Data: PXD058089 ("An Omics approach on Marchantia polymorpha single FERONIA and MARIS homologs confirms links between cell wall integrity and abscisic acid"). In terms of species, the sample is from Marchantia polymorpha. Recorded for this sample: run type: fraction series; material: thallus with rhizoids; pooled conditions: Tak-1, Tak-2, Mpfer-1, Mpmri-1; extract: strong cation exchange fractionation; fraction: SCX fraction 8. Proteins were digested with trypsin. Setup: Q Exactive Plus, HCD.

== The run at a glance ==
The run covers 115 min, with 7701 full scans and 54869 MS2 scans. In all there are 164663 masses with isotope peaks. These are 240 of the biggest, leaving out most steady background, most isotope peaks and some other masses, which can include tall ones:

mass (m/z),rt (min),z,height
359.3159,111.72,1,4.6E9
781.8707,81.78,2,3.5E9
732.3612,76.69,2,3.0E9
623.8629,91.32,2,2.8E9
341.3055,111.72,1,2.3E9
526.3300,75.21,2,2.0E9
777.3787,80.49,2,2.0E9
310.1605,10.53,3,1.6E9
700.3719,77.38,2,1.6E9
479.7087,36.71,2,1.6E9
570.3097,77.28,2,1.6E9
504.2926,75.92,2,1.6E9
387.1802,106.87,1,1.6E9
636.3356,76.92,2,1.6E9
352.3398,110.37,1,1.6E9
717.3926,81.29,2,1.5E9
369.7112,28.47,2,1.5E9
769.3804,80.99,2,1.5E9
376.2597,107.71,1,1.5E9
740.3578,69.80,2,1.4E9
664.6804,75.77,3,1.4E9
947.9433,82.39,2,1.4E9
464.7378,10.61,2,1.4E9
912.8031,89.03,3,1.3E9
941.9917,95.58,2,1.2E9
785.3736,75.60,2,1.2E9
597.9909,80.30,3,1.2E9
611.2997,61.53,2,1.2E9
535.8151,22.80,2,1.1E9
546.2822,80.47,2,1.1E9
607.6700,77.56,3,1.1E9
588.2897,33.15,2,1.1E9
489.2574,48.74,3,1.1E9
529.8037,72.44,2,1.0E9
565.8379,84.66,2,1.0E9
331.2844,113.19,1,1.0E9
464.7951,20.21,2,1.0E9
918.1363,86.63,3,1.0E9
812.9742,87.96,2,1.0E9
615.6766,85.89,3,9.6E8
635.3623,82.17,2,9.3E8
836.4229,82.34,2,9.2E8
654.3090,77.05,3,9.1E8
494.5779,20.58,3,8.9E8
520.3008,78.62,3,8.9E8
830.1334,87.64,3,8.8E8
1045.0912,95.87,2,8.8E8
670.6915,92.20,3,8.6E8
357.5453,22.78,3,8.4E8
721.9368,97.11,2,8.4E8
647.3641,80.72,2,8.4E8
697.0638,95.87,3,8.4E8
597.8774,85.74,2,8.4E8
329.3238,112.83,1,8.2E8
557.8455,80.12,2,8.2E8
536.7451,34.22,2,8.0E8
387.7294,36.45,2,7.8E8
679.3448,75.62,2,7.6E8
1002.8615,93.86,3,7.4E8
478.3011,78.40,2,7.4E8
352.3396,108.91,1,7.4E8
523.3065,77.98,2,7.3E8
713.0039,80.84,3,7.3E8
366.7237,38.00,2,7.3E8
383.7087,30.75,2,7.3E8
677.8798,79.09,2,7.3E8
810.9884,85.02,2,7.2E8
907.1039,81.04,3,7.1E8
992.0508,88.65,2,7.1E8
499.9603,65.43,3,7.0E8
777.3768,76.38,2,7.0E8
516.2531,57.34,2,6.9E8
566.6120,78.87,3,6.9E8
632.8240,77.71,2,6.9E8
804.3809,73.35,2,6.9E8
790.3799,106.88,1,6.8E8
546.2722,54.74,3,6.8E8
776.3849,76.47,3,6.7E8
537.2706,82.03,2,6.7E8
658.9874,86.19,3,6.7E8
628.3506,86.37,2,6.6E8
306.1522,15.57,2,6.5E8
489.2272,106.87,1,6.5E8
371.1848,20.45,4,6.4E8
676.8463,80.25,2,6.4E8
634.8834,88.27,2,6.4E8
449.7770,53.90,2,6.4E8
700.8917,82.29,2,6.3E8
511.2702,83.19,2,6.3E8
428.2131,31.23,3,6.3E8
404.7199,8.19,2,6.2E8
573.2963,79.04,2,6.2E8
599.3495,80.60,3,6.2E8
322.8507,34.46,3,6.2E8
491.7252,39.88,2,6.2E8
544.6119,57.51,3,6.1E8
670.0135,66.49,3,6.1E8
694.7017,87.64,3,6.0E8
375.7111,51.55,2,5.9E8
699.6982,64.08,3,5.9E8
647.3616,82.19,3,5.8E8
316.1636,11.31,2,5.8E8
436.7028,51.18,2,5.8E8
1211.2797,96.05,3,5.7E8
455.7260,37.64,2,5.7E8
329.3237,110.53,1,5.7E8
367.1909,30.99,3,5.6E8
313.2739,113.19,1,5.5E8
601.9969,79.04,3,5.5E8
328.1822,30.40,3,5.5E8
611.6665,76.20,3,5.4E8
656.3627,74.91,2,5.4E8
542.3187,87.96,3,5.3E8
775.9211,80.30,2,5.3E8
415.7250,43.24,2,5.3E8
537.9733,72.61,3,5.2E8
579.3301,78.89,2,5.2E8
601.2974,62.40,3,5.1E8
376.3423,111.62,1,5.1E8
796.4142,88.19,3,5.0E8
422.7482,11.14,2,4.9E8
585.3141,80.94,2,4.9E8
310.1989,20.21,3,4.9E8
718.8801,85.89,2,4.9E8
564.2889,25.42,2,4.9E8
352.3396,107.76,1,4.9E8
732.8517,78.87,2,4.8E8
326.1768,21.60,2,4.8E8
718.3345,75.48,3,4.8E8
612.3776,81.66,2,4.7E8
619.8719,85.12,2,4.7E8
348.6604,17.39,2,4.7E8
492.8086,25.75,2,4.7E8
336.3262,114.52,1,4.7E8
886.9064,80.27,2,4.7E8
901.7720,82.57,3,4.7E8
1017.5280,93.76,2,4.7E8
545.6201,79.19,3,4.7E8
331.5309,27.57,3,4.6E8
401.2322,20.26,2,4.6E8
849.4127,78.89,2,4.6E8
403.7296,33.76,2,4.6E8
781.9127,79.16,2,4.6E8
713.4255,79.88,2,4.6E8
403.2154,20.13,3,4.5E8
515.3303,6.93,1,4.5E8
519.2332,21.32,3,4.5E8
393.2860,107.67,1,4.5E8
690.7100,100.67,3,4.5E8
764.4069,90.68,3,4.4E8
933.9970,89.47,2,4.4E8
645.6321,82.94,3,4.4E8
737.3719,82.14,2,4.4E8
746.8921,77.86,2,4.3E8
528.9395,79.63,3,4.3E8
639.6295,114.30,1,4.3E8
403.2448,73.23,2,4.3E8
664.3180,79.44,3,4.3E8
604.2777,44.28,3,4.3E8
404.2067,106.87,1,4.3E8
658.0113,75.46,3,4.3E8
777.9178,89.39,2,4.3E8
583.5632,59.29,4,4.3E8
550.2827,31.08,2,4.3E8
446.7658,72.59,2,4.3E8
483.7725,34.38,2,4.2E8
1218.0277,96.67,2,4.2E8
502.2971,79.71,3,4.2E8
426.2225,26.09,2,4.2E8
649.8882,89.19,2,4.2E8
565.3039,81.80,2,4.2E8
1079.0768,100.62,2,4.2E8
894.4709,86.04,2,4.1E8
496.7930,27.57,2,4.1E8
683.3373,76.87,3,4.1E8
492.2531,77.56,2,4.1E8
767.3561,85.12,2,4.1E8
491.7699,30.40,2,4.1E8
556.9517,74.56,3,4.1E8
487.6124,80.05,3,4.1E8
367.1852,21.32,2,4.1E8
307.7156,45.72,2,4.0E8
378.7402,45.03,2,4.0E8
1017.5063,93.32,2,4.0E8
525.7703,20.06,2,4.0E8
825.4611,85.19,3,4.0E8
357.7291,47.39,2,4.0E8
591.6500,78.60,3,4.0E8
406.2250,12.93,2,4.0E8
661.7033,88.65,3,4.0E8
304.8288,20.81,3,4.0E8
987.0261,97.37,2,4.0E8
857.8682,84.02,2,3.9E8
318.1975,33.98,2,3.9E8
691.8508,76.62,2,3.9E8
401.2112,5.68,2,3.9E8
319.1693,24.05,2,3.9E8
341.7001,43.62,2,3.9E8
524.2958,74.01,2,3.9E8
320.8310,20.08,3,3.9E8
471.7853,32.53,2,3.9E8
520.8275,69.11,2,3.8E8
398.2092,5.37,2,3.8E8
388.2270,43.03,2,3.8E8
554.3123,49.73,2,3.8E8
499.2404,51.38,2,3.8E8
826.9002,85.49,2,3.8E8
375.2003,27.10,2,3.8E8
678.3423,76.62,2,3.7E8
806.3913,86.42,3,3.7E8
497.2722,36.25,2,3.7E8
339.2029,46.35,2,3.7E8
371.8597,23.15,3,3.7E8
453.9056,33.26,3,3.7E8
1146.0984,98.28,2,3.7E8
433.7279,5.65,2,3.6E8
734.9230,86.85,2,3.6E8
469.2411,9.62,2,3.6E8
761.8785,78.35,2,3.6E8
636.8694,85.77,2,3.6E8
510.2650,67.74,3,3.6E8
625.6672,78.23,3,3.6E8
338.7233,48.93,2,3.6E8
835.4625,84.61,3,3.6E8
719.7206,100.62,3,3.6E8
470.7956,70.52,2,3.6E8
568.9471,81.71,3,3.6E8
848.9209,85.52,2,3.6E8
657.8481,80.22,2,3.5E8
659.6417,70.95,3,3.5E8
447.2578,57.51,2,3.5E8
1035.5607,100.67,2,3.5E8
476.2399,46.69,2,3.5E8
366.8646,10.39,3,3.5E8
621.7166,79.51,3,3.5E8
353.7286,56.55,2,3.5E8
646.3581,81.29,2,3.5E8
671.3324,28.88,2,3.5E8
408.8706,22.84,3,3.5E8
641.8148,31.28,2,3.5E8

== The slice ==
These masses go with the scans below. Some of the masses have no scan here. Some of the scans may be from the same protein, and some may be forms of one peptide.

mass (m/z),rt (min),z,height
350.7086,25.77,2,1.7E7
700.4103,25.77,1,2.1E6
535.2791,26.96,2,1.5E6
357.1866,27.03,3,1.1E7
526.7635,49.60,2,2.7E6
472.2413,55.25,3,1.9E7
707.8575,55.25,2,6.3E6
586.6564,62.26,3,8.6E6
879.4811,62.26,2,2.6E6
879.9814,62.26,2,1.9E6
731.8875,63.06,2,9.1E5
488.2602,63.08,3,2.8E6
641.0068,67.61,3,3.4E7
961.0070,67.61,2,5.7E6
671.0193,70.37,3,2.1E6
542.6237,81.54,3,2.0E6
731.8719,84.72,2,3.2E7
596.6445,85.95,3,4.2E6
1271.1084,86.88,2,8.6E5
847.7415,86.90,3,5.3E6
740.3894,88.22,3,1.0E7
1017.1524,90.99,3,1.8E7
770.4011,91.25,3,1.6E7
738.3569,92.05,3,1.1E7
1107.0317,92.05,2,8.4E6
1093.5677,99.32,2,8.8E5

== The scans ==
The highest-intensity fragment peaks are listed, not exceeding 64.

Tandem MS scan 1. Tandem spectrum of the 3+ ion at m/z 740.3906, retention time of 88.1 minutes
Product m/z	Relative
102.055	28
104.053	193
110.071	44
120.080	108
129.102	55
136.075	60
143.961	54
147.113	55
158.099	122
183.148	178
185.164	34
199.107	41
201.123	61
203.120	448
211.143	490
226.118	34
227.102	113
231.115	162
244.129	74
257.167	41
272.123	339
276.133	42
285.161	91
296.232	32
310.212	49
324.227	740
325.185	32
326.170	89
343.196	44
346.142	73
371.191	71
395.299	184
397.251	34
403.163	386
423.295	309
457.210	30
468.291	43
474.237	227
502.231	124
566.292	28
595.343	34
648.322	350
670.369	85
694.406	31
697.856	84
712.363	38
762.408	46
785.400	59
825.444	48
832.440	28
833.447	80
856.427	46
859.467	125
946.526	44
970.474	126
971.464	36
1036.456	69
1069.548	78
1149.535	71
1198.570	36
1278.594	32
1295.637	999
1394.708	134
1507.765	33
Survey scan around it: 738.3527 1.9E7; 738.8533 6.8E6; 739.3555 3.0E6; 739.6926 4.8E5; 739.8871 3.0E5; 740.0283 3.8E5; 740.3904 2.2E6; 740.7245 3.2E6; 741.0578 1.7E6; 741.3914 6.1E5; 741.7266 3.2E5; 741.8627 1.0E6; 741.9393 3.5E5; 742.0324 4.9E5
Hits:
- MVDGVPLIVPEVNADAMAHIK (prob. 99%)
Fragment annotation: 147.113 y1, 397.251 y3, 468.291 y4, 670.369 y6, 785.400 y7, 856.427 y8, 970.474 y9, 1069.548 y10, 1295.637 y12, 648.322 y12(2+), 1394.708 y13, 697.856 y13(2+), 859.467 y16(2+), 231.115 b2, 346.142 b3, 403.163 b4, 502.231 b5, 712.363 b7, 825.444 b8, 129.102 y1-H2O, 203.120 a2, 474.237 a5, 183.148 int PL-CO, 199.107 int PE-CO, 211.143 int PL, 227.102 int PE, 272.123 int VDG, 310.212 int VPL, 324.227 int PLI, 326.170 int VPE, 371.191 int VDGV, 423.295 int VPLI, 102.055 immonium E, 104.053 immonium M, 110.071 immonium H

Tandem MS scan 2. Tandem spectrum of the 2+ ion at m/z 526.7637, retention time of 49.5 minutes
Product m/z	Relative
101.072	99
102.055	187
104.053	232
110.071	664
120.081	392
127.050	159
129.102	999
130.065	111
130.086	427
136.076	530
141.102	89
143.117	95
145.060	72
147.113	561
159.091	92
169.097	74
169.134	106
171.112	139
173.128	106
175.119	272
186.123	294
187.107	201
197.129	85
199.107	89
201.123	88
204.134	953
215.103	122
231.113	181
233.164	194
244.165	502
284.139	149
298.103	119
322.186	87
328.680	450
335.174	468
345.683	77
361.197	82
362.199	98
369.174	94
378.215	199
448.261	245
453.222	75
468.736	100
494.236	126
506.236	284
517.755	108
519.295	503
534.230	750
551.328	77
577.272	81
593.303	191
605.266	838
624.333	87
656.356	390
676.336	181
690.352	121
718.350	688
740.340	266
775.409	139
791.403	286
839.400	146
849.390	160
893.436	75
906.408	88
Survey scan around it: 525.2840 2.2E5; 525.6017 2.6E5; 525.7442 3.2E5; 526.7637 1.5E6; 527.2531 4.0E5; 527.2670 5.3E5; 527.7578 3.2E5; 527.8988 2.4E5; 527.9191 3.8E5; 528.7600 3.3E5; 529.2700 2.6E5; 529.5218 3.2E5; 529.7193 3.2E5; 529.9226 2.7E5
Hits:
- (-17.03)-QGEVHAIMGK (prob. 99%)
Fragment annotation: 147.113 y1, 204.134 y2, 335.174 y3, 448.261 y4, 519.295 y5, 656.356 y6, 328.680 y6(2+), 378.215 y7(2+), 298.103 b3, 534.230 b5, 605.266 b6, 718.350 b7, 849.390 b8, 906.408 b9, 129.102 y1-H2O, 130.086 y1-NH3, 186.123 y2-H2O, 187.107 y2-NH3, 506.236 a5, 577.272 a6, 690.352 a7, 517.755 parent-H2O(2+), 322.186 int HAI, 101.072 immonium Q, 102.055 immonium E, 104.053 immonium M, 110.071 immonium H

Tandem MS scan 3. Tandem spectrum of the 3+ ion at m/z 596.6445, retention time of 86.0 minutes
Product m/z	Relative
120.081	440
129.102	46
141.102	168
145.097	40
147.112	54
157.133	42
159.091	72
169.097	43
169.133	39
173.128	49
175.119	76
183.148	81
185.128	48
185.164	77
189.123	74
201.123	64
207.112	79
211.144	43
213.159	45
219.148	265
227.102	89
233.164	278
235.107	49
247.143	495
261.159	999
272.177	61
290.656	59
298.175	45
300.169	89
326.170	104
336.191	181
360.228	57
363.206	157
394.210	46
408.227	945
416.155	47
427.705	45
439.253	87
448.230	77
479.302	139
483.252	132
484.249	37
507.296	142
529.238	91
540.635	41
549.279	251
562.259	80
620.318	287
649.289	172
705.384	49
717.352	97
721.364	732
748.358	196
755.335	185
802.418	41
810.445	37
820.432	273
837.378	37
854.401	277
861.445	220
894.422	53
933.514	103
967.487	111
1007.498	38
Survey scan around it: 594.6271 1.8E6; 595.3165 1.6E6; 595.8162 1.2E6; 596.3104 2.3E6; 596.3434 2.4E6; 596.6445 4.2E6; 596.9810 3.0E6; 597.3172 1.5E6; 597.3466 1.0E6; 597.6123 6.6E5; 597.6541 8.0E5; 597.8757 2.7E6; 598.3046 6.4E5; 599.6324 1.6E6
Hits:
- IWNDPEVLVTATC(+57.02)IR with an M+1 precursor (prob. 99%)
Fragment annotation: 175.119 y1, 448.230 y3, 549.279 y4, 620.318 y5, 721.364 y6, 820.432 y7, 933.514 y8, 300.169 b2, 529.238 b4, 755.335 b6, 854.401 b7, 967.487 b8, 802.418 y7-H2O, 837.378 b7-NH3, 272.177 a2, 326.170 int PEV, 416.155 int WND, 439.253 int PEVL, 159.091 immonium W

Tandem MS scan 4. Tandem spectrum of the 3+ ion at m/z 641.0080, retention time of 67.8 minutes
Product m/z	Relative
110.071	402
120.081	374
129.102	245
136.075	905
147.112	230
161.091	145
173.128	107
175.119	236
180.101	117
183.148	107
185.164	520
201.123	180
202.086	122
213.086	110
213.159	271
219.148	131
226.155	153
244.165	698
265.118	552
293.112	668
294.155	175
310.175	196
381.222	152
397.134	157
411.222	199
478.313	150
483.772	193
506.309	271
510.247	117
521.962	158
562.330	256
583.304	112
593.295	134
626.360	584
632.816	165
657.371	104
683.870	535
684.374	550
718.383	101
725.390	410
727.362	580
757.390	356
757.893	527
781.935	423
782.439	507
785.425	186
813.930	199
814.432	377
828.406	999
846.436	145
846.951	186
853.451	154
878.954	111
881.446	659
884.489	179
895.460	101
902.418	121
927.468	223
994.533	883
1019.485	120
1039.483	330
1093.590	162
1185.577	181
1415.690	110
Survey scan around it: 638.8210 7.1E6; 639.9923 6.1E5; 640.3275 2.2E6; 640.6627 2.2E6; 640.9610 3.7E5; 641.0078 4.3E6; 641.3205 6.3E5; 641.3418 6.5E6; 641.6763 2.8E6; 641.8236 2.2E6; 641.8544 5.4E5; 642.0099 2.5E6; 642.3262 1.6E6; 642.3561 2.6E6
Hits:
- VLVGHPDYLVTSGTATYK (prob. 99%)
Fragment annotation: 147.112 y1, 310.175 y2, 411.222 y3, 583.304 y5, 727.362 y7, 828.406 y8, 927.468 y9, 1415.690 y13, 213.159 b2, 506.309 b5, 718.383 b7, 881.446 b8, 994.533 b9, 1093.590 b10, 129.102 y1-H2O, 878.954 b17-H2O(2+), 185.164 a2, 478.313 a5, 853.451 a8, 294.155 int VGH, 110.071 immonium H, 136.075 immonium Y

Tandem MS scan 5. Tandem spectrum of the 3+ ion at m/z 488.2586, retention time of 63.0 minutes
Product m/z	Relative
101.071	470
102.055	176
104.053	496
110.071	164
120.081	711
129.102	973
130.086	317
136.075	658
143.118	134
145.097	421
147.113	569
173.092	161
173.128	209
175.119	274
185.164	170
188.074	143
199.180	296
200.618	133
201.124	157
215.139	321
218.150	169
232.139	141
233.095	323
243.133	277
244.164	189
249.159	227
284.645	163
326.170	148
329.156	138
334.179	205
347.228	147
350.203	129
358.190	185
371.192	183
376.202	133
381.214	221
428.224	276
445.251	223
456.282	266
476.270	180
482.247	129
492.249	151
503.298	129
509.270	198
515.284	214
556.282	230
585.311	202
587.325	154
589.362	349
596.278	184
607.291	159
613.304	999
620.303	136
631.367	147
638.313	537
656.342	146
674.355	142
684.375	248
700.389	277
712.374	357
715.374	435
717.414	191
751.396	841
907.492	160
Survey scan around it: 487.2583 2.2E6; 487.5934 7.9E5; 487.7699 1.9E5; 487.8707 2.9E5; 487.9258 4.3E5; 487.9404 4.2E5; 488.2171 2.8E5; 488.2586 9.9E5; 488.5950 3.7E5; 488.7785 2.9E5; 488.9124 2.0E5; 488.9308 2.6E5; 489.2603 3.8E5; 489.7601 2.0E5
Hits:
- GRDVQGVLEQYAK (prob. 99%)
Fragment annotation: 147.113 y1, 218.150 y2, 381.214 y3, 509.270 y4, 638.313 y5, 751.396 y6, 376.202 y6(2+), 907.492 y8, 329.156 b3, 428.224 b4, 556.282 b5, 613.304 b6, 712.374 b7, 129.102 y1-H2O, 130.086 y1-NH3, 201.124 y2-NH3, 492.249 y4-NH3, 620.303 y5-H2O, 596.278 b6-NH3, 585.311 a6, 684.375 a7, 371.192 int LEQ, 101.071 immonium Q, 102.055 immonium E, 136.075 immonium Y

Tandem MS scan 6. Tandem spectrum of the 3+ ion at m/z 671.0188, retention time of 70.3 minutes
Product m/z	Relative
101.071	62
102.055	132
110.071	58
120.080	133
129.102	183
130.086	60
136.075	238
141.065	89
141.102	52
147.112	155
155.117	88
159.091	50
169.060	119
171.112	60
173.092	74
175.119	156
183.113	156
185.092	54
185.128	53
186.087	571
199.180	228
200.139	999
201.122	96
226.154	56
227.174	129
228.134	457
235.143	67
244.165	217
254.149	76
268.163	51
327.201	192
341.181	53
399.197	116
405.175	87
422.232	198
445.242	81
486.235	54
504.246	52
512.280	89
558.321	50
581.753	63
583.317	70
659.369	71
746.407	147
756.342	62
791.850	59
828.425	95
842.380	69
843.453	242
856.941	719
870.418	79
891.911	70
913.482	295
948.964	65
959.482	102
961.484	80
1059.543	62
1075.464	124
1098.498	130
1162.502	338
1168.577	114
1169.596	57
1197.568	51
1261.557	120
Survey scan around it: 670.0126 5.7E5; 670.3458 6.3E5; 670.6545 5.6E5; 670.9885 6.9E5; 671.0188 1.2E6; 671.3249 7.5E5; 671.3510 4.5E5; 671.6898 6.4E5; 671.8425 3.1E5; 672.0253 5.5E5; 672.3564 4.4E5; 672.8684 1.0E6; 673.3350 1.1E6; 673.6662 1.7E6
Hits:
- ANIGGLRLDEEPSTISNPK (prob. 99%)
Fragment annotation: 147.112 y1, 244.165 y2, 445.242 y4, 558.321 y5, 659.369 y6, 746.407 y7, 843.453 y8, 422.232 y8(2+), 828.425 y15(2+), 856.941 y16(2+), 913.482 y17(2+), 186.087 b2, 1168.577 b11, 129.102 y1-H2O, 130.086 y1-NH3, 226.154 y2-H2O, 341.181 y3-NH3, 169.060 b2-NH3, 228.134 int IGG, 102.055 immonium E

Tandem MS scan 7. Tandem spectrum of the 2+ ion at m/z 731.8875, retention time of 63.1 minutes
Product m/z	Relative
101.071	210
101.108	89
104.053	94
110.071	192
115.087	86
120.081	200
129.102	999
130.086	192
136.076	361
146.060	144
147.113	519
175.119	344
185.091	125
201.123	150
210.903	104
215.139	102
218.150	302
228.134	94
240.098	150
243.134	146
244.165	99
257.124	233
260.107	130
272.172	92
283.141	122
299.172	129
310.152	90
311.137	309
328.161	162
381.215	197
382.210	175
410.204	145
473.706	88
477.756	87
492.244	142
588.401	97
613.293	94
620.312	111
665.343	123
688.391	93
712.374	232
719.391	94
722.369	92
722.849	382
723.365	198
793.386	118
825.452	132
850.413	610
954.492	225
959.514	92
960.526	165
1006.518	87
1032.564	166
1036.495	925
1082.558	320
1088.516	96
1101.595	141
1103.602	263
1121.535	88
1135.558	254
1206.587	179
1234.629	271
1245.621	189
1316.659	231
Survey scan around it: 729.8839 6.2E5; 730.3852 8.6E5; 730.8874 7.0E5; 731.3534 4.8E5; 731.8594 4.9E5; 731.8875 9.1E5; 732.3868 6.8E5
The same neutral mass as scan 5, in a different charge state and at about the same time. Shared peaks include that scan's b7, y1, y2 and y3.
Hits:
- GRDVQGVLEQYAK (prob. 99%)
Fragment annotation: 147.113 y1, 218.150 y2, 381.215 y3, 712.374 b7, 825.452 b8, 954.492 b9, 477.756 b9(2+), 1082.558 b10, 1245.621 b11, 1316.659 b12, 129.102 y1-H2O, 130.086 y1-NH3, 201.123 y2-NH3, 492.244 y4-NH3, 723.365 parent-NH3(2+), 101.071 immonium Q, 101.108 immonium K, 136.076 immonium Y
Probable second peptide in the scan: QGAAVWGGAQTFNR [z=2] - 175.119 y1, 257.124 b3, 328.161 b4, 850.413 y8, 1036.495 y9, 1135.558 y10

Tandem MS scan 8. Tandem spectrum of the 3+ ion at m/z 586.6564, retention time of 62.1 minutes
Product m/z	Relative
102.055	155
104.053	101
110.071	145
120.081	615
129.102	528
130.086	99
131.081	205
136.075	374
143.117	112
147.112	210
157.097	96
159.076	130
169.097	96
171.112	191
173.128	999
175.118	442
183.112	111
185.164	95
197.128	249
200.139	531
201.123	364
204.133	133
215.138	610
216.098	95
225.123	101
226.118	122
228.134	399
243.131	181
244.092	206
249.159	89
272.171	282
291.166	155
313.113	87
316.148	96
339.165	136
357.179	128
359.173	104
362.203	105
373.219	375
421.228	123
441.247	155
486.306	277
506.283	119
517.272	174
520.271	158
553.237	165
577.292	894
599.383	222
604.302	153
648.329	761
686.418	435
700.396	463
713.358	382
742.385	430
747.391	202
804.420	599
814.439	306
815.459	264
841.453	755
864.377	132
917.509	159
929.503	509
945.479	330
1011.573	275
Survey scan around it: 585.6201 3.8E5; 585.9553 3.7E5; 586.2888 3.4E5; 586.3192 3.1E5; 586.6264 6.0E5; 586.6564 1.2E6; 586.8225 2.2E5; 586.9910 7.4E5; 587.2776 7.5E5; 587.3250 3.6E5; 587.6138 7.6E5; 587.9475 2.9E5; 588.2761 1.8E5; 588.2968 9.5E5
Hits:
- SANKPPFVIGVAGGTASGK (prob. 99%)
Fragment annotation: 147.112 y1, 204.133 y2, 291.166 y3, 362.203 y4, 520.271 y6, 577.292 y7, 648.329 y8, 747.391 y9, 804.420 y10, 917.509 y11, 159.076 b2, 742.385 b7, 841.453 b8, 421.228 b8(2+), 506.283 b10(2+), 129.102 y1-H2O, 130.086 y1-NH3, 131.081 a2, 216.098 int GGT, 228.134 int GVA, 441.247 int PPFV, 120.081 immonium F

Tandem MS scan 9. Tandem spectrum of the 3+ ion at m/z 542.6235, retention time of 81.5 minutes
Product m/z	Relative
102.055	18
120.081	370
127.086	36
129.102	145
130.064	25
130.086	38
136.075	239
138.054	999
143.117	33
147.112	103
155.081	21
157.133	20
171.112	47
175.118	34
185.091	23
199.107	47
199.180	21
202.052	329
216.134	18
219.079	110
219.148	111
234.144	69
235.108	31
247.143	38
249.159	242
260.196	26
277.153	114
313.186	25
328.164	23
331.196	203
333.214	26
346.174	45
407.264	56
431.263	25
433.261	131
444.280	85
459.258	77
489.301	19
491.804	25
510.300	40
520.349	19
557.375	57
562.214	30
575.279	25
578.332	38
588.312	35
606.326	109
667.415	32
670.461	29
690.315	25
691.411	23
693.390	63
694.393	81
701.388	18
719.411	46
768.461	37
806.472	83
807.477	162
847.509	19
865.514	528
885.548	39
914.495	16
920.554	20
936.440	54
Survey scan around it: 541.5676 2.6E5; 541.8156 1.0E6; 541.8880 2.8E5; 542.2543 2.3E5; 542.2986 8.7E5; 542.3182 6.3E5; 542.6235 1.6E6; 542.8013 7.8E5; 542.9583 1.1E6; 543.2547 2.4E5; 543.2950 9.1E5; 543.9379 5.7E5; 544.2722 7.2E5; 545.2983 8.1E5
Hits:
- FVKPSFDDFVLPSK (prob. 90%)
Fragment annotation: 147.112 y1, 234.144 y2, 331.196 y3, 444.280 y4, 247.143 b2, 936.440 b8, 129.102 y1-H2O, 130.086 y1-NH3, 216.134 y2-H2O, 313.186 y3-H2O, 219.148 a2, 120.081 immonium F
Probable second peptide in the scan: AM(+15.99)PTFLFIK [z=2] - 219.079 b2, 260.196 y2, 407.264 y3, 520.349 y4, 667.415 y5, 768.461 y6, 865.514 y7

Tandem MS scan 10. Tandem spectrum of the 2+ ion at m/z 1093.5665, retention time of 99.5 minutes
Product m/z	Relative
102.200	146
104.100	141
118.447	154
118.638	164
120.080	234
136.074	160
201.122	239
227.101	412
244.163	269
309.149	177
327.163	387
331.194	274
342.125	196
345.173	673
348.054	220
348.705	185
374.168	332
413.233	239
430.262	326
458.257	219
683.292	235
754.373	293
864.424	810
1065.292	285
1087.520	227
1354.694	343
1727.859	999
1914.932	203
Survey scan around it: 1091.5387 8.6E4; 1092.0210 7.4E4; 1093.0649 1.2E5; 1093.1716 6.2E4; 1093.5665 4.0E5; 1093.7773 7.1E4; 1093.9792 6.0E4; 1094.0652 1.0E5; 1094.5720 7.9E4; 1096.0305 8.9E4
Hits:
- SSLGLPEFGPLEFYGFLSPK with an M+1 precursor (prob. 90%)
Fragment annotation: 244.163 y2, 331.194 y3, 1354.694 y12, 1727.859 y15, 864.424 y15(2+), 345.173 b4, 458.257 b5, 327.163 b4-H2O, 430.262 a5, 201.122 int SL, 227.101 int PE, 374.168 int PEF, 120.080 immonium F, 136.074 immonium Y

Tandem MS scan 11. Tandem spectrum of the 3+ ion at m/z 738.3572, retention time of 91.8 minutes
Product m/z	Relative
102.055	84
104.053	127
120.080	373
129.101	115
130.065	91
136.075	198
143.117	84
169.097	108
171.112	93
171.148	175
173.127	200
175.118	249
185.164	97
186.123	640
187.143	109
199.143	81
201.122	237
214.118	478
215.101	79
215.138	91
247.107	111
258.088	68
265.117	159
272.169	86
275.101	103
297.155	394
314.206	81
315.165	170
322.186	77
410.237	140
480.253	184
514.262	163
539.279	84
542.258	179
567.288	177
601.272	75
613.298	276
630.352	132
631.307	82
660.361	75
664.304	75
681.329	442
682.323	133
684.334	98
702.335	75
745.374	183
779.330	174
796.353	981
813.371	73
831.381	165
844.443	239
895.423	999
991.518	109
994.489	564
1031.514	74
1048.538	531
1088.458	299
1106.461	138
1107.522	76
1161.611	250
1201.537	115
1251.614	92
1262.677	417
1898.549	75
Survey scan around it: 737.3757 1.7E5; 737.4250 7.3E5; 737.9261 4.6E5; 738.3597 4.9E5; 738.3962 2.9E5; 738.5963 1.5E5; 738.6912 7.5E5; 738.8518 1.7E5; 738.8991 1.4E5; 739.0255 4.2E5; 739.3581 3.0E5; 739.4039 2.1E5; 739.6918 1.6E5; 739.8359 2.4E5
Hits:
- EYGPLAAEMGSIVVDNSSAFR (prob. 99%)
Fragment annotation: 175.118 y1, 322.186 y2, 480.253 y4, 567.288 y5, 681.329 y6, 796.353 y7, 895.423 y8, 994.489 y9, 1251.614 y12, 631.307 b6, 702.335 b7, 831.381 b8, 1106.461 b11, 664.304 y6-NH3, 779.330 y7-NH3, 275.101 b2-H2O, 542.258 b5-H2O, 613.298 b6-H2O, 684.334 b7-H2O, 813.371 b8-H2O, 1088.458 b11-H2O, 1201.537 b12-H2O, 102.055 a1, 265.117 a2, 171.148 int VV-CO, 173.127 int SI-CO, 199.143 int VV, 201.122 int SI, 215.101 int VD, 104.053 immonium M, 120.080 immonium F, 136.075 immonium Y

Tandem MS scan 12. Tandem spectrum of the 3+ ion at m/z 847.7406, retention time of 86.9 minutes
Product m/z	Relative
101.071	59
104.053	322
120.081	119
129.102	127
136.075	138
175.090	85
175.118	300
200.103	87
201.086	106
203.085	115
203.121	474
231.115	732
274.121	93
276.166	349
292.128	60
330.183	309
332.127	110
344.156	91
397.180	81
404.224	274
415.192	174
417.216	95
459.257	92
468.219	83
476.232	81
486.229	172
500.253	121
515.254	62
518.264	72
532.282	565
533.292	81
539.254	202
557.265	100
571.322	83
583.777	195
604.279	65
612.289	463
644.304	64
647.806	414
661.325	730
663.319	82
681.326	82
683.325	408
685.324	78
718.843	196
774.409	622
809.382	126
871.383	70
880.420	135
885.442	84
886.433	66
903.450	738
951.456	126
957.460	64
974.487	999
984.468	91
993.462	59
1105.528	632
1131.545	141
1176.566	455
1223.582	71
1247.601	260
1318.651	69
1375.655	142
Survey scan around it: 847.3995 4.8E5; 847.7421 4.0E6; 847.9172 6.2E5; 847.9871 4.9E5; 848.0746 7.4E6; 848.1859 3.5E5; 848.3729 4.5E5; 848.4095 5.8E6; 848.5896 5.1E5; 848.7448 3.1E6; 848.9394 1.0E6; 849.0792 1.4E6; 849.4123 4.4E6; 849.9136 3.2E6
Hits:
- MVVSTYQAASGAGAAAMAELEQQTR (prob. 99%)
Fragment annotation: 175.118 y1, 276.166 y2, 404.224 y3, 532.282 y4, 661.325 y5, 774.409 y6, 903.450 y7, 974.487 y8, 1105.528 y9, 1176.566 y10, 1247.601 y11, 1375.655 y13, 231.115 b2, 330.183 b3, 417.216 b4, 518.264 b5, 681.326 b6, 809.382 b7, 880.420 b8, 951.456 b9, 515.254 y4-NH3, 644.304 y5-NH3, 885.442 y7-H2O, 957.460 y8-NH3, 500.253 b5-H2O, 663.319 b6-H2O, 203.121 a2, 175.090 int AM-CO, 200.103 int QA, 201.086 int AE, 203.085 int AM, 274.121 int AAM, 292.128 int YQ, 332.127 int MAE, 101.071 immonium Q, 104.053 immonium M, 136.075 immonium Y

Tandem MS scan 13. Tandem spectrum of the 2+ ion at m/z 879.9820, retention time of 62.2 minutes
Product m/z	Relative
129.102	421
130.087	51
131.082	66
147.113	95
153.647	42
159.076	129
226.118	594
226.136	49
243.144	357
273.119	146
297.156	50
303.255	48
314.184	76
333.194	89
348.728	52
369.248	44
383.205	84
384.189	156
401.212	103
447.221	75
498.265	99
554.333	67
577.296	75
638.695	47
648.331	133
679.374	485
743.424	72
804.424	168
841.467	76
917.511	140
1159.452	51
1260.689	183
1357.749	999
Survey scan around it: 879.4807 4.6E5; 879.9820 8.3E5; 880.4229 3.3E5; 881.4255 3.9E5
Hits:
- SANKPPFVIGVAGGTASGK with an M+1 precursor (prob. 99%)
Fragment annotation: 147.113 y1, 577.296 y7, 648.331 y8, 804.424 y10, 917.511 y11, 1260.689 y14, 1357.749 y15, 679.374 y15(2+), 743.424 y16(2+), 159.076 b2, 273.119 b3, 401.212 b4, 498.265 b5, 841.467 b8, 129.102 y1-H2O, 130.087 y1-NH3, 383.205 b4-H2O, 384.189 b4-NH3, 131.082 a2, 243.144 int NK, 314.184 int ANK, 369.248 int VIGV, 554.333 int PPFVI

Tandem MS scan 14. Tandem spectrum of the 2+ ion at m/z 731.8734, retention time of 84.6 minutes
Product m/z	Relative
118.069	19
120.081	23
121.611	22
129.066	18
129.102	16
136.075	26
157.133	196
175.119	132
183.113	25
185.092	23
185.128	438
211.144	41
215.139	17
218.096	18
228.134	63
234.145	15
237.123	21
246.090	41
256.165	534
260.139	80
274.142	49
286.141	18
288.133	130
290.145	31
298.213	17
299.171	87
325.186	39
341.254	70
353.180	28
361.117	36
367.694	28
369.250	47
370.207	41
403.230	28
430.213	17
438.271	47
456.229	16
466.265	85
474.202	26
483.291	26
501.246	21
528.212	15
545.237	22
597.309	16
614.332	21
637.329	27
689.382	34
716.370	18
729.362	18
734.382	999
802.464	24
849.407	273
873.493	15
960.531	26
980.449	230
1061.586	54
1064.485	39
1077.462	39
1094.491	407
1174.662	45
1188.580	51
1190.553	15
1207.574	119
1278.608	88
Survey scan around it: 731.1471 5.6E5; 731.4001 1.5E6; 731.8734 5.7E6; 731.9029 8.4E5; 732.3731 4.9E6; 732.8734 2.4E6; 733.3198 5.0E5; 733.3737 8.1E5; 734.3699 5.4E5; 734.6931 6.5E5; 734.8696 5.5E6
Hits:
- LAALNMDPSFLDR (prob. 99%)
Fragment annotation: 175.119 y1, 290.145 y2, 403.230 y3, 637.329 y5, 734.382 y6, 367.694 y6(2+), 849.407 y7, 980.449 y8, 1094.491 y9, 1207.574 y10, 1278.608 y11, 185.128 b2, 256.165 b3, 369.250 b4, 483.291 b5, 614.332 b6, 729.362 b7, 716.370 y6-H2O, 1077.462 y9-NH3, 1190.553 y10-NH3, 466.265 b5-NH3, 597.309 b6-NH3, 157.133 a2, 341.254 a4, 185.092 int PS, 218.096 int NM-CO, 228.134 int LN, 246.090 int NM, 299.171 int ALN, 361.117 int NMD, 370.207 int AALN, 430.213 int ALNM, 474.202 int LNMD, 120.081 immonium F
Probable second peptide in the scan: TWITSALGVEAVSK [z=2] - 234.145 y2, 288.133 b2, 689.382 y7, 802.464 y8, 960.531 y10, 1061.586 y11, 1174.662 y12

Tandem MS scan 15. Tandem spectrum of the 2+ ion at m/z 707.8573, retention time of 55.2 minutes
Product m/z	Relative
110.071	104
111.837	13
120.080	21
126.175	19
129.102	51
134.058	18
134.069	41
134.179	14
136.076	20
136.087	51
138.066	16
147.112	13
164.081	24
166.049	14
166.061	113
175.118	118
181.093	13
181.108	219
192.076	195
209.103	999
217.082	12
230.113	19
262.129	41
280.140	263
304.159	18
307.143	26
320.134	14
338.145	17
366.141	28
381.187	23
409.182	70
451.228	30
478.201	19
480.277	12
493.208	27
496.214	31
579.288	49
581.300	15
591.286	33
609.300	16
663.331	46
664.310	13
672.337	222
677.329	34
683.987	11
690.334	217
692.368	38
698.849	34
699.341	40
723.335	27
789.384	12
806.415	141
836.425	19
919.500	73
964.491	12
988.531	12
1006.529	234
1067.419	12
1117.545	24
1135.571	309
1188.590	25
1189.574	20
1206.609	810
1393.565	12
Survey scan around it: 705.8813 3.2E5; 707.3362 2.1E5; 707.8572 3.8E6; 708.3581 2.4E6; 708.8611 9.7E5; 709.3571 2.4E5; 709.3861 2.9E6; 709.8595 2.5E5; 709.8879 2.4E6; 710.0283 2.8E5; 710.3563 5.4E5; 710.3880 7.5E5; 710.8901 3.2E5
Hits:
- AHAESINLQFER (prob. 99%)
Fragment annotation: 175.118 y1, 304.159 y2, 451.228 y3, 579.288 y4, 692.368 y5, 806.415 y6, 919.500 y7, 1006.529 y8, 1135.571 y9, 1206.609 y10, 672.337 y11(2+), 209.103 b2, 280.140 b3, 409.182 b4, 496.214 b5, 609.300 b6, 723.335 b7, 836.425 b8, 964.491 b9, 789.384 y6-NH3, 1188.590 y10-H2O, 1189.574 y10-NH3, 663.331 y11-H2O(2+), 262.129 b3-H2O, 478.201 b5-H2O, 591.286 b6-H2O, 181.108 a2, 381.187 a4, 581.300 a6, 698.849 parent-H2O(2+), 699.341 parent-NH3(2+), 217.082 int ES, 320.134 int HAE-H2O, 338.145 int HAE, 110.071 immonium H, 120.080 immonium F

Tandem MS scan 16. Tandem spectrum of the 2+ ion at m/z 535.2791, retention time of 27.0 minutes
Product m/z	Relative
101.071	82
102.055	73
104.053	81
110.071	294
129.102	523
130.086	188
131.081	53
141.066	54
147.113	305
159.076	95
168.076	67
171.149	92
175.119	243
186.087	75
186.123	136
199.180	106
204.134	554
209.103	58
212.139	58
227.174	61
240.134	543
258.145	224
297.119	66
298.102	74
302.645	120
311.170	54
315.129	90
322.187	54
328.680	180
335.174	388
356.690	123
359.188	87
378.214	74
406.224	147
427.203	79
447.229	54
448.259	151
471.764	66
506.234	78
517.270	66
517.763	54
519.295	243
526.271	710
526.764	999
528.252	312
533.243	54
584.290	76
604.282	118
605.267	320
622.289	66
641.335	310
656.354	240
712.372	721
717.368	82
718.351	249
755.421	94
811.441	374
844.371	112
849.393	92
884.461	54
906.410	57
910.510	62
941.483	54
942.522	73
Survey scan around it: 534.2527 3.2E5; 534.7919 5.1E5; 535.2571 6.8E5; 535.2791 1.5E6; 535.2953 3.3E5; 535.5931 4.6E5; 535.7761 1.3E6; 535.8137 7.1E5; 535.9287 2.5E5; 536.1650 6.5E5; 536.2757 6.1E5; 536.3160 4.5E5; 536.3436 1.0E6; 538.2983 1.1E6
Compared with scan 2, the neutral mass is about 17.03 Da heavier. Recurring here: that scan's y1, y2, y3, y4, y5, y6, y6(2+) and y7(2+). Moved by the same mass: scan 2's b3 to 315.129, b6 to 622.289.
Hits:
- QGEVHAIMGK (prob. 99%)
Fragment annotation: 147.113 y1, 204.134 y2, 335.174 y3, 448.259 y4, 519.295 y5, 656.354 y6, 328.680 y6(2+), 755.421 y7, 378.214 y7(2+), 884.461 y8, 941.483 y9, 186.087 b2, 315.129 b3, 622.289 b6, 129.102 y1-H2O, 130.086 y1-NH3, 186.123 y2-H2O, 168.076 b2-H2O, 297.119 b3-H2O, 298.102 b3-NH3, 533.243 b5-H2O, 604.282 b6-H2O, 605.267 b6-NH3, 302.645 b6-H2O(2+), 717.368 b7-H2O, 718.351 b7-NH3, 359.188 b7-H2O(2+), 849.393 b8-NH3, 906.410 b9-NH3, 101.071 a1, 526.271 parent-H2O(2+), 526.764 parent-NH3(2+), 209.103 int HA, 322.187 int HAI, 102.055 immonium E, 104.053 immonium M, 110.071 immonium H
Probable second peptide in the scan: GTVVAITHDR [z=2] - 159.076 b2, 175.119 y1, 258.145 b3, 427.203 y3, 528.252 y4, 641.335 y5, 712.372 y6, 811.441 y7, 910.510 y8

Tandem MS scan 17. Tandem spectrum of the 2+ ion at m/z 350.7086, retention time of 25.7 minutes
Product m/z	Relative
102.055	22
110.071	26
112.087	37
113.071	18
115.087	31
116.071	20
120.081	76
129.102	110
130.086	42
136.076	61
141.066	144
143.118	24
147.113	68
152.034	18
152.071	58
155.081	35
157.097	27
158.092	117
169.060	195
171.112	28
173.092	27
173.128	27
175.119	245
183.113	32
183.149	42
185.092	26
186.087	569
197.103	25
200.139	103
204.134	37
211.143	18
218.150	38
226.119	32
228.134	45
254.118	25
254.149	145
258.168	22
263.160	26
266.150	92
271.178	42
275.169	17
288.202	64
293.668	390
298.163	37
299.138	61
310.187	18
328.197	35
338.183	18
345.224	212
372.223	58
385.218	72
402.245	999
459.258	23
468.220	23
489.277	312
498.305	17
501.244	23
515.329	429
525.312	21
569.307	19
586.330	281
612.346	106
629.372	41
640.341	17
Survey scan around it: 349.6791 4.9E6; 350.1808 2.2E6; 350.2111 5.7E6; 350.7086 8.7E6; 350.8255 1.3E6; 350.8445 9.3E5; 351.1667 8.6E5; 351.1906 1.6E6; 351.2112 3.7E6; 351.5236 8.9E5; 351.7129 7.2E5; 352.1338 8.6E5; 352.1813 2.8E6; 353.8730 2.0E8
Hits:
- ANIGGLR (prob. 95%)
Fragment annotation: 175.119 y1, 288.202 y2, 345.224 y3, 402.245 y4, 515.329 y5, 258.168 y5(2+), 629.372 y6, 186.087 b2, 328.197 y3-NH3, 385.218 y4-NH3, 498.305 y5-NH3, 612.346 y6-NH3, 169.060 b2-NH3, 338.183 b4-H2O, 158.092 a2, 271.178 a3, 143.118 int IG-CO, 171.112 int IG, 200.139 int NI-CO, 228.134 int NI, 112.087 immonium R-NH3

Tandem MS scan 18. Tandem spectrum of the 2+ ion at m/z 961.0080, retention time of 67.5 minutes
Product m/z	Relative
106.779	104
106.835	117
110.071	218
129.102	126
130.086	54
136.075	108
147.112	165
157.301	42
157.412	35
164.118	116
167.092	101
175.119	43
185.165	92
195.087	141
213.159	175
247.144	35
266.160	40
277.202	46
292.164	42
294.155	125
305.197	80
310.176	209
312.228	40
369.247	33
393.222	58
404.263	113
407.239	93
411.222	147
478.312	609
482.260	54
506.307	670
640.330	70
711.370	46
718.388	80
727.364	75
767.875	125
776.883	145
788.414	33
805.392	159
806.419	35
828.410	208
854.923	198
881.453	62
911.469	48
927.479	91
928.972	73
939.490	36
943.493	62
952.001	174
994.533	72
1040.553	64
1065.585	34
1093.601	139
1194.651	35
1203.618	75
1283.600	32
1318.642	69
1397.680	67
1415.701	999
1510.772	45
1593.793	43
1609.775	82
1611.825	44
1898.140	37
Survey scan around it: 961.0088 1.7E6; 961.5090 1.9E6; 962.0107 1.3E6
The same neutral mass as scan 4, in a different charge state and at about the same time. Recurring here: that scan's b10, y1, y2, y3, y7, y8, y9 and y13.
Hits:
- VLVGHPDYLVTSGTATYK (prob. 99%)
Fragment annotation: 147.112 y1, 310.176 y2, 411.222 y3, 482.260 y4, 640.330 y6, 727.364 y7, 828.410 y8, 927.479 y9, 1040.553 y10, 1203.618 y11, 1318.642 y12, 1415.701 y13, 776.883 y14(2+), 1609.775 y15, 805.392 y15(2+), 854.923 y16(2+), 911.469 y17(2+), 213.159 b2, 312.228 b3, 369.247 b4, 506.307 b5, 718.388 b7, 881.453 b8, 994.533 b9, 1093.601 b10, 1194.651 b11, 1510.772 b15, 1611.825 b16, 806.419 b16(2+), 129.102 y1-H2O, 130.086 y1-NH3, 292.164 y2-H2O, 1397.680 y13-H2O, 767.875 y14-H2O(2+), 711.370 b14-H2O(2+), 185.165 a2, 478.312 a5, 952.001 parent-H2O(2+), 167.092 int GH-CO, 195.087 int GH, 294.155 int VGH, 407.239 int LVGH, 110.071 immonium H, 136.075 immonium Y

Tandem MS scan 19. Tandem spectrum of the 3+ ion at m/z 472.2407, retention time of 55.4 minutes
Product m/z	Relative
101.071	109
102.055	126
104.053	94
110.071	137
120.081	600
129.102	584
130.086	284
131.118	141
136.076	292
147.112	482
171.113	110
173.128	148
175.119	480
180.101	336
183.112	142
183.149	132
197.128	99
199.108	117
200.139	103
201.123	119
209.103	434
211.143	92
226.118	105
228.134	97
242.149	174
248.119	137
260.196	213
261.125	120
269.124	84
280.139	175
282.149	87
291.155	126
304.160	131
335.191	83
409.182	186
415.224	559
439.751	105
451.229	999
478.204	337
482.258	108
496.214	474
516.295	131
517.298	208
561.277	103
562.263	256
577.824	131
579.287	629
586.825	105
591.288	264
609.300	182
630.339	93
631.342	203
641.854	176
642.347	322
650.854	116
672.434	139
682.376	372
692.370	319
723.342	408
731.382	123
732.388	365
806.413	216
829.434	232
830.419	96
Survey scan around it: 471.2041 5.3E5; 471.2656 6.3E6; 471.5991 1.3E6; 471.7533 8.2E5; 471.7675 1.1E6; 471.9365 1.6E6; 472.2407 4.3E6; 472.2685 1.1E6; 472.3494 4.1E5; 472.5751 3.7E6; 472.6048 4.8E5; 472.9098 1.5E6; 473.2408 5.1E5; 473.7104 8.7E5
The same neutral mass as scan 15, in a different charge state and at about the same time. Shared peaks include that scan's b6, b7, y1, y2, y3, y4, y5 and y6.
Hits:
- AHAESINLQFER (prob. 99%)
Fragment annotation: 175.119 y1, 304.160 y2, 451.229 y3, 226.118 y3(2+), 579.287 y4, 692.370 y5, 806.413 y6, 209.103 b2, 280.139 b3, 409.182 b4, 496.214 b5, 609.300 b6, 723.342 b7, 561.277 y4-H2O, 562.263 y4-NH3, 478.204 b5-H2O, 591.288 b6-H2O, 173.128 int SI-CO, 183.112 int SI-H2O, 200.139 int IN-CO, 201.123 int SI, 228.134 int IN, 242.149 int LQ, 101.071 immonium Q, 102.055 immonium E, 110.071 immonium H, 120.081 immonium F

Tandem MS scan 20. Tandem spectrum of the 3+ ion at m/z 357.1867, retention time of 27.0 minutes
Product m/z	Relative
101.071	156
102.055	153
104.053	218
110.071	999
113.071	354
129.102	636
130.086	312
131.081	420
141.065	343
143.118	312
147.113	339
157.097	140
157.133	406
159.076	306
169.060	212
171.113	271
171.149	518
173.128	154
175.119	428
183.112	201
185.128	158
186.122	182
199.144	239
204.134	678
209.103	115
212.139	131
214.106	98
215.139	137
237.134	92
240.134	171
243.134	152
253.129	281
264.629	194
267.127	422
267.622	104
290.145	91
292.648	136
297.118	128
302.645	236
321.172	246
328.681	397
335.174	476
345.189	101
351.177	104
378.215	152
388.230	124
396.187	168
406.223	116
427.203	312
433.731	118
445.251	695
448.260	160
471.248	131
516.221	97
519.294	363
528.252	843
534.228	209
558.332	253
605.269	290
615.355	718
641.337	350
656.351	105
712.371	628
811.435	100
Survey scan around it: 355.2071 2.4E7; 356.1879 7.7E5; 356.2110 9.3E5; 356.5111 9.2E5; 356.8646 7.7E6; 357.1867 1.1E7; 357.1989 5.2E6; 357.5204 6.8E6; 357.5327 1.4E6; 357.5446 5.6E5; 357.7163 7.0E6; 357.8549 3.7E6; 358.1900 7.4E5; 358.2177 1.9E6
The same neutral mass as scan 16, in a different charge state and at about the same time. Recurring here: that scan's y1, y2, y3, y4, y5, y6, y6(2+) and y7(2+).
Hits:
- QGEVHAIMGK (prob. 99%)
Fragment annotation: 147.113 y1, 204.134 y2, 335.174 y3, 448.260 y4, 519.294 y5, 656.351 y6, 328.681 y6(2+), 378.215 y7(2+), 471.248 y9(2+), 129.102 y1-H2O, 130.086 y1-NH3, 186.122 y2-H2O, 433.731 y8-H2O(2+), 169.060 b2-NH3, 297.118 b3-H2O, 396.187 b4-H2O, 534.228 b5-NH3, 267.127 b5-H2O(2+), 267.622 b5-NH3(2+), 605.269 b6-NH3, 302.645 b6-H2O(2+), 101.071 a1, 102.055 immonium E, 104.053 immonium M, 110.071 immonium H

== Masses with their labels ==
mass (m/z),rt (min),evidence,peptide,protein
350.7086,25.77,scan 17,ANIGGLR,Uridine kinase (A0A176VNQ6)
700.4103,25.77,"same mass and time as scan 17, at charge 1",ANIGGLR,Uridine kinase (A0A176VNQ6)
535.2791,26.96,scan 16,QGEVHAIMGK,ABC transporter domain-containing protein (A0A176W6Z8)
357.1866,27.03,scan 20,QGEVHAIMGK,ABC transporter domain-containing protein (A0A176W6Z8)
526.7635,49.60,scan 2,(-17.03)-QGEVHAIMGK,ABC transporter domain-containing protein (A0A176W6Z8)
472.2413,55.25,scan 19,AHAESINLQFER,aspartate-semialdehyde dehydrogenase (A0A176VTS1)
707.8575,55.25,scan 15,AHAESINLQFER,aspartate-semialdehyde dehydrogenase (A0A176VTS1)
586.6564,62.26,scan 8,SANKPPFVIGVAGGTASGK,Uridine kinase (A0A176VNQ6)
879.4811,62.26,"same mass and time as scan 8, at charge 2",SANKPPFVIGVAGGTASGK,Uridine kinase (A0A176VNQ6)
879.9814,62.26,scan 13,SANKPPFVIGVAGGTASGK with an M+1 precursor,Uridine kinase (A0A176VNQ6)
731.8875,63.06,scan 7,GRDVQGVLEQYAK,Uridine kinase (A0A176VNQ6)
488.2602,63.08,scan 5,GRDVQGVLEQYAK,Uridine kinase (A0A176VNQ6)
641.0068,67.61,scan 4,VLVGHPDYLVTSGTATYK,ABC transporter domain-containing protein (A0A176W6Z8)
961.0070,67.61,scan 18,VLVGHPDYLVTSGTATYK,ABC transporter domain-containing protein (A0A176W6Z8)
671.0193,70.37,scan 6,ANIGGLRLDEEPSTISNPK,Uridine kinase (A0A176VNQ6)
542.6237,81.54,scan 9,FVKPSFDDFVLPSK,Uridine kinase (A0A176VNQ6)
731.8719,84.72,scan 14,LAALNMDPSFLDR,ABC transporter domain-containing protein (A0A176W6Z8)
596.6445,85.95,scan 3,IWNDPEVLVTATC(+57.02)IR with an M+1 precursor,aspartate-semialdehyde dehydrogenase (A0A176VTS1)
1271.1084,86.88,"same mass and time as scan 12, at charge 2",MVVSTYQAASGAGAAAMAELEQQTR,aspartate-semialdehyde dehydrogenase (A0A176VTS1)
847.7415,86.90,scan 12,MVVSTYQAASGAGAAAMAELEQQTR,aspartate-semialdehyde dehydrogenase (A0A176VTS1)
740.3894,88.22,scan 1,MVDGVPLIVPEVNADAMAHIK,aspartate-semialdehyde dehydrogenase (A0A176VTS1)
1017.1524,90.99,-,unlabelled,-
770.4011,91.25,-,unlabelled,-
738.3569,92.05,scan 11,EYGPLAAEMGSIVVDNSSAFR,aspartate-semialdehyde dehydrogenase (A0A176VTS1)
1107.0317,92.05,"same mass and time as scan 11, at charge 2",EYGPLAAEMGSIVVDNSSAFR,aspartate-semialdehyde dehydrogenase (A0A176VTS1)
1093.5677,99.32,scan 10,SSLGLPEFGPLEFYGFLSPK with an M+1 precursor,ABC transporter domain-containing protein (A0A176W6Z8)

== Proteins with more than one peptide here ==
- Scans 1, 3, 11, 12, 15 and 19: 5 peptides of aspartate-semialdehyde dehydrogenase (AXG93_369s1070, A0A176VTS1). These scans cover residues 237-278, 313-337, 384-398 and 404-415 of its 497 residues.
- Scans 2, 4, 10, 14, 16, 18 and 20: 4 peptides of ABC transporter domain-containing protein (AXG93_638s1440, A0A176W6Z8). These scans cover residues 136-145, 156-173 and 218-250 of its 358 residues.
- Scans 5, 6, 7, 8, 9, 13 and 17: 5 peptides of Uridine kinase (AXG93_939s1120, A0A176VNQ6). These scans cover residues 19-37, 40-58 and 192-218 of its 533 residues.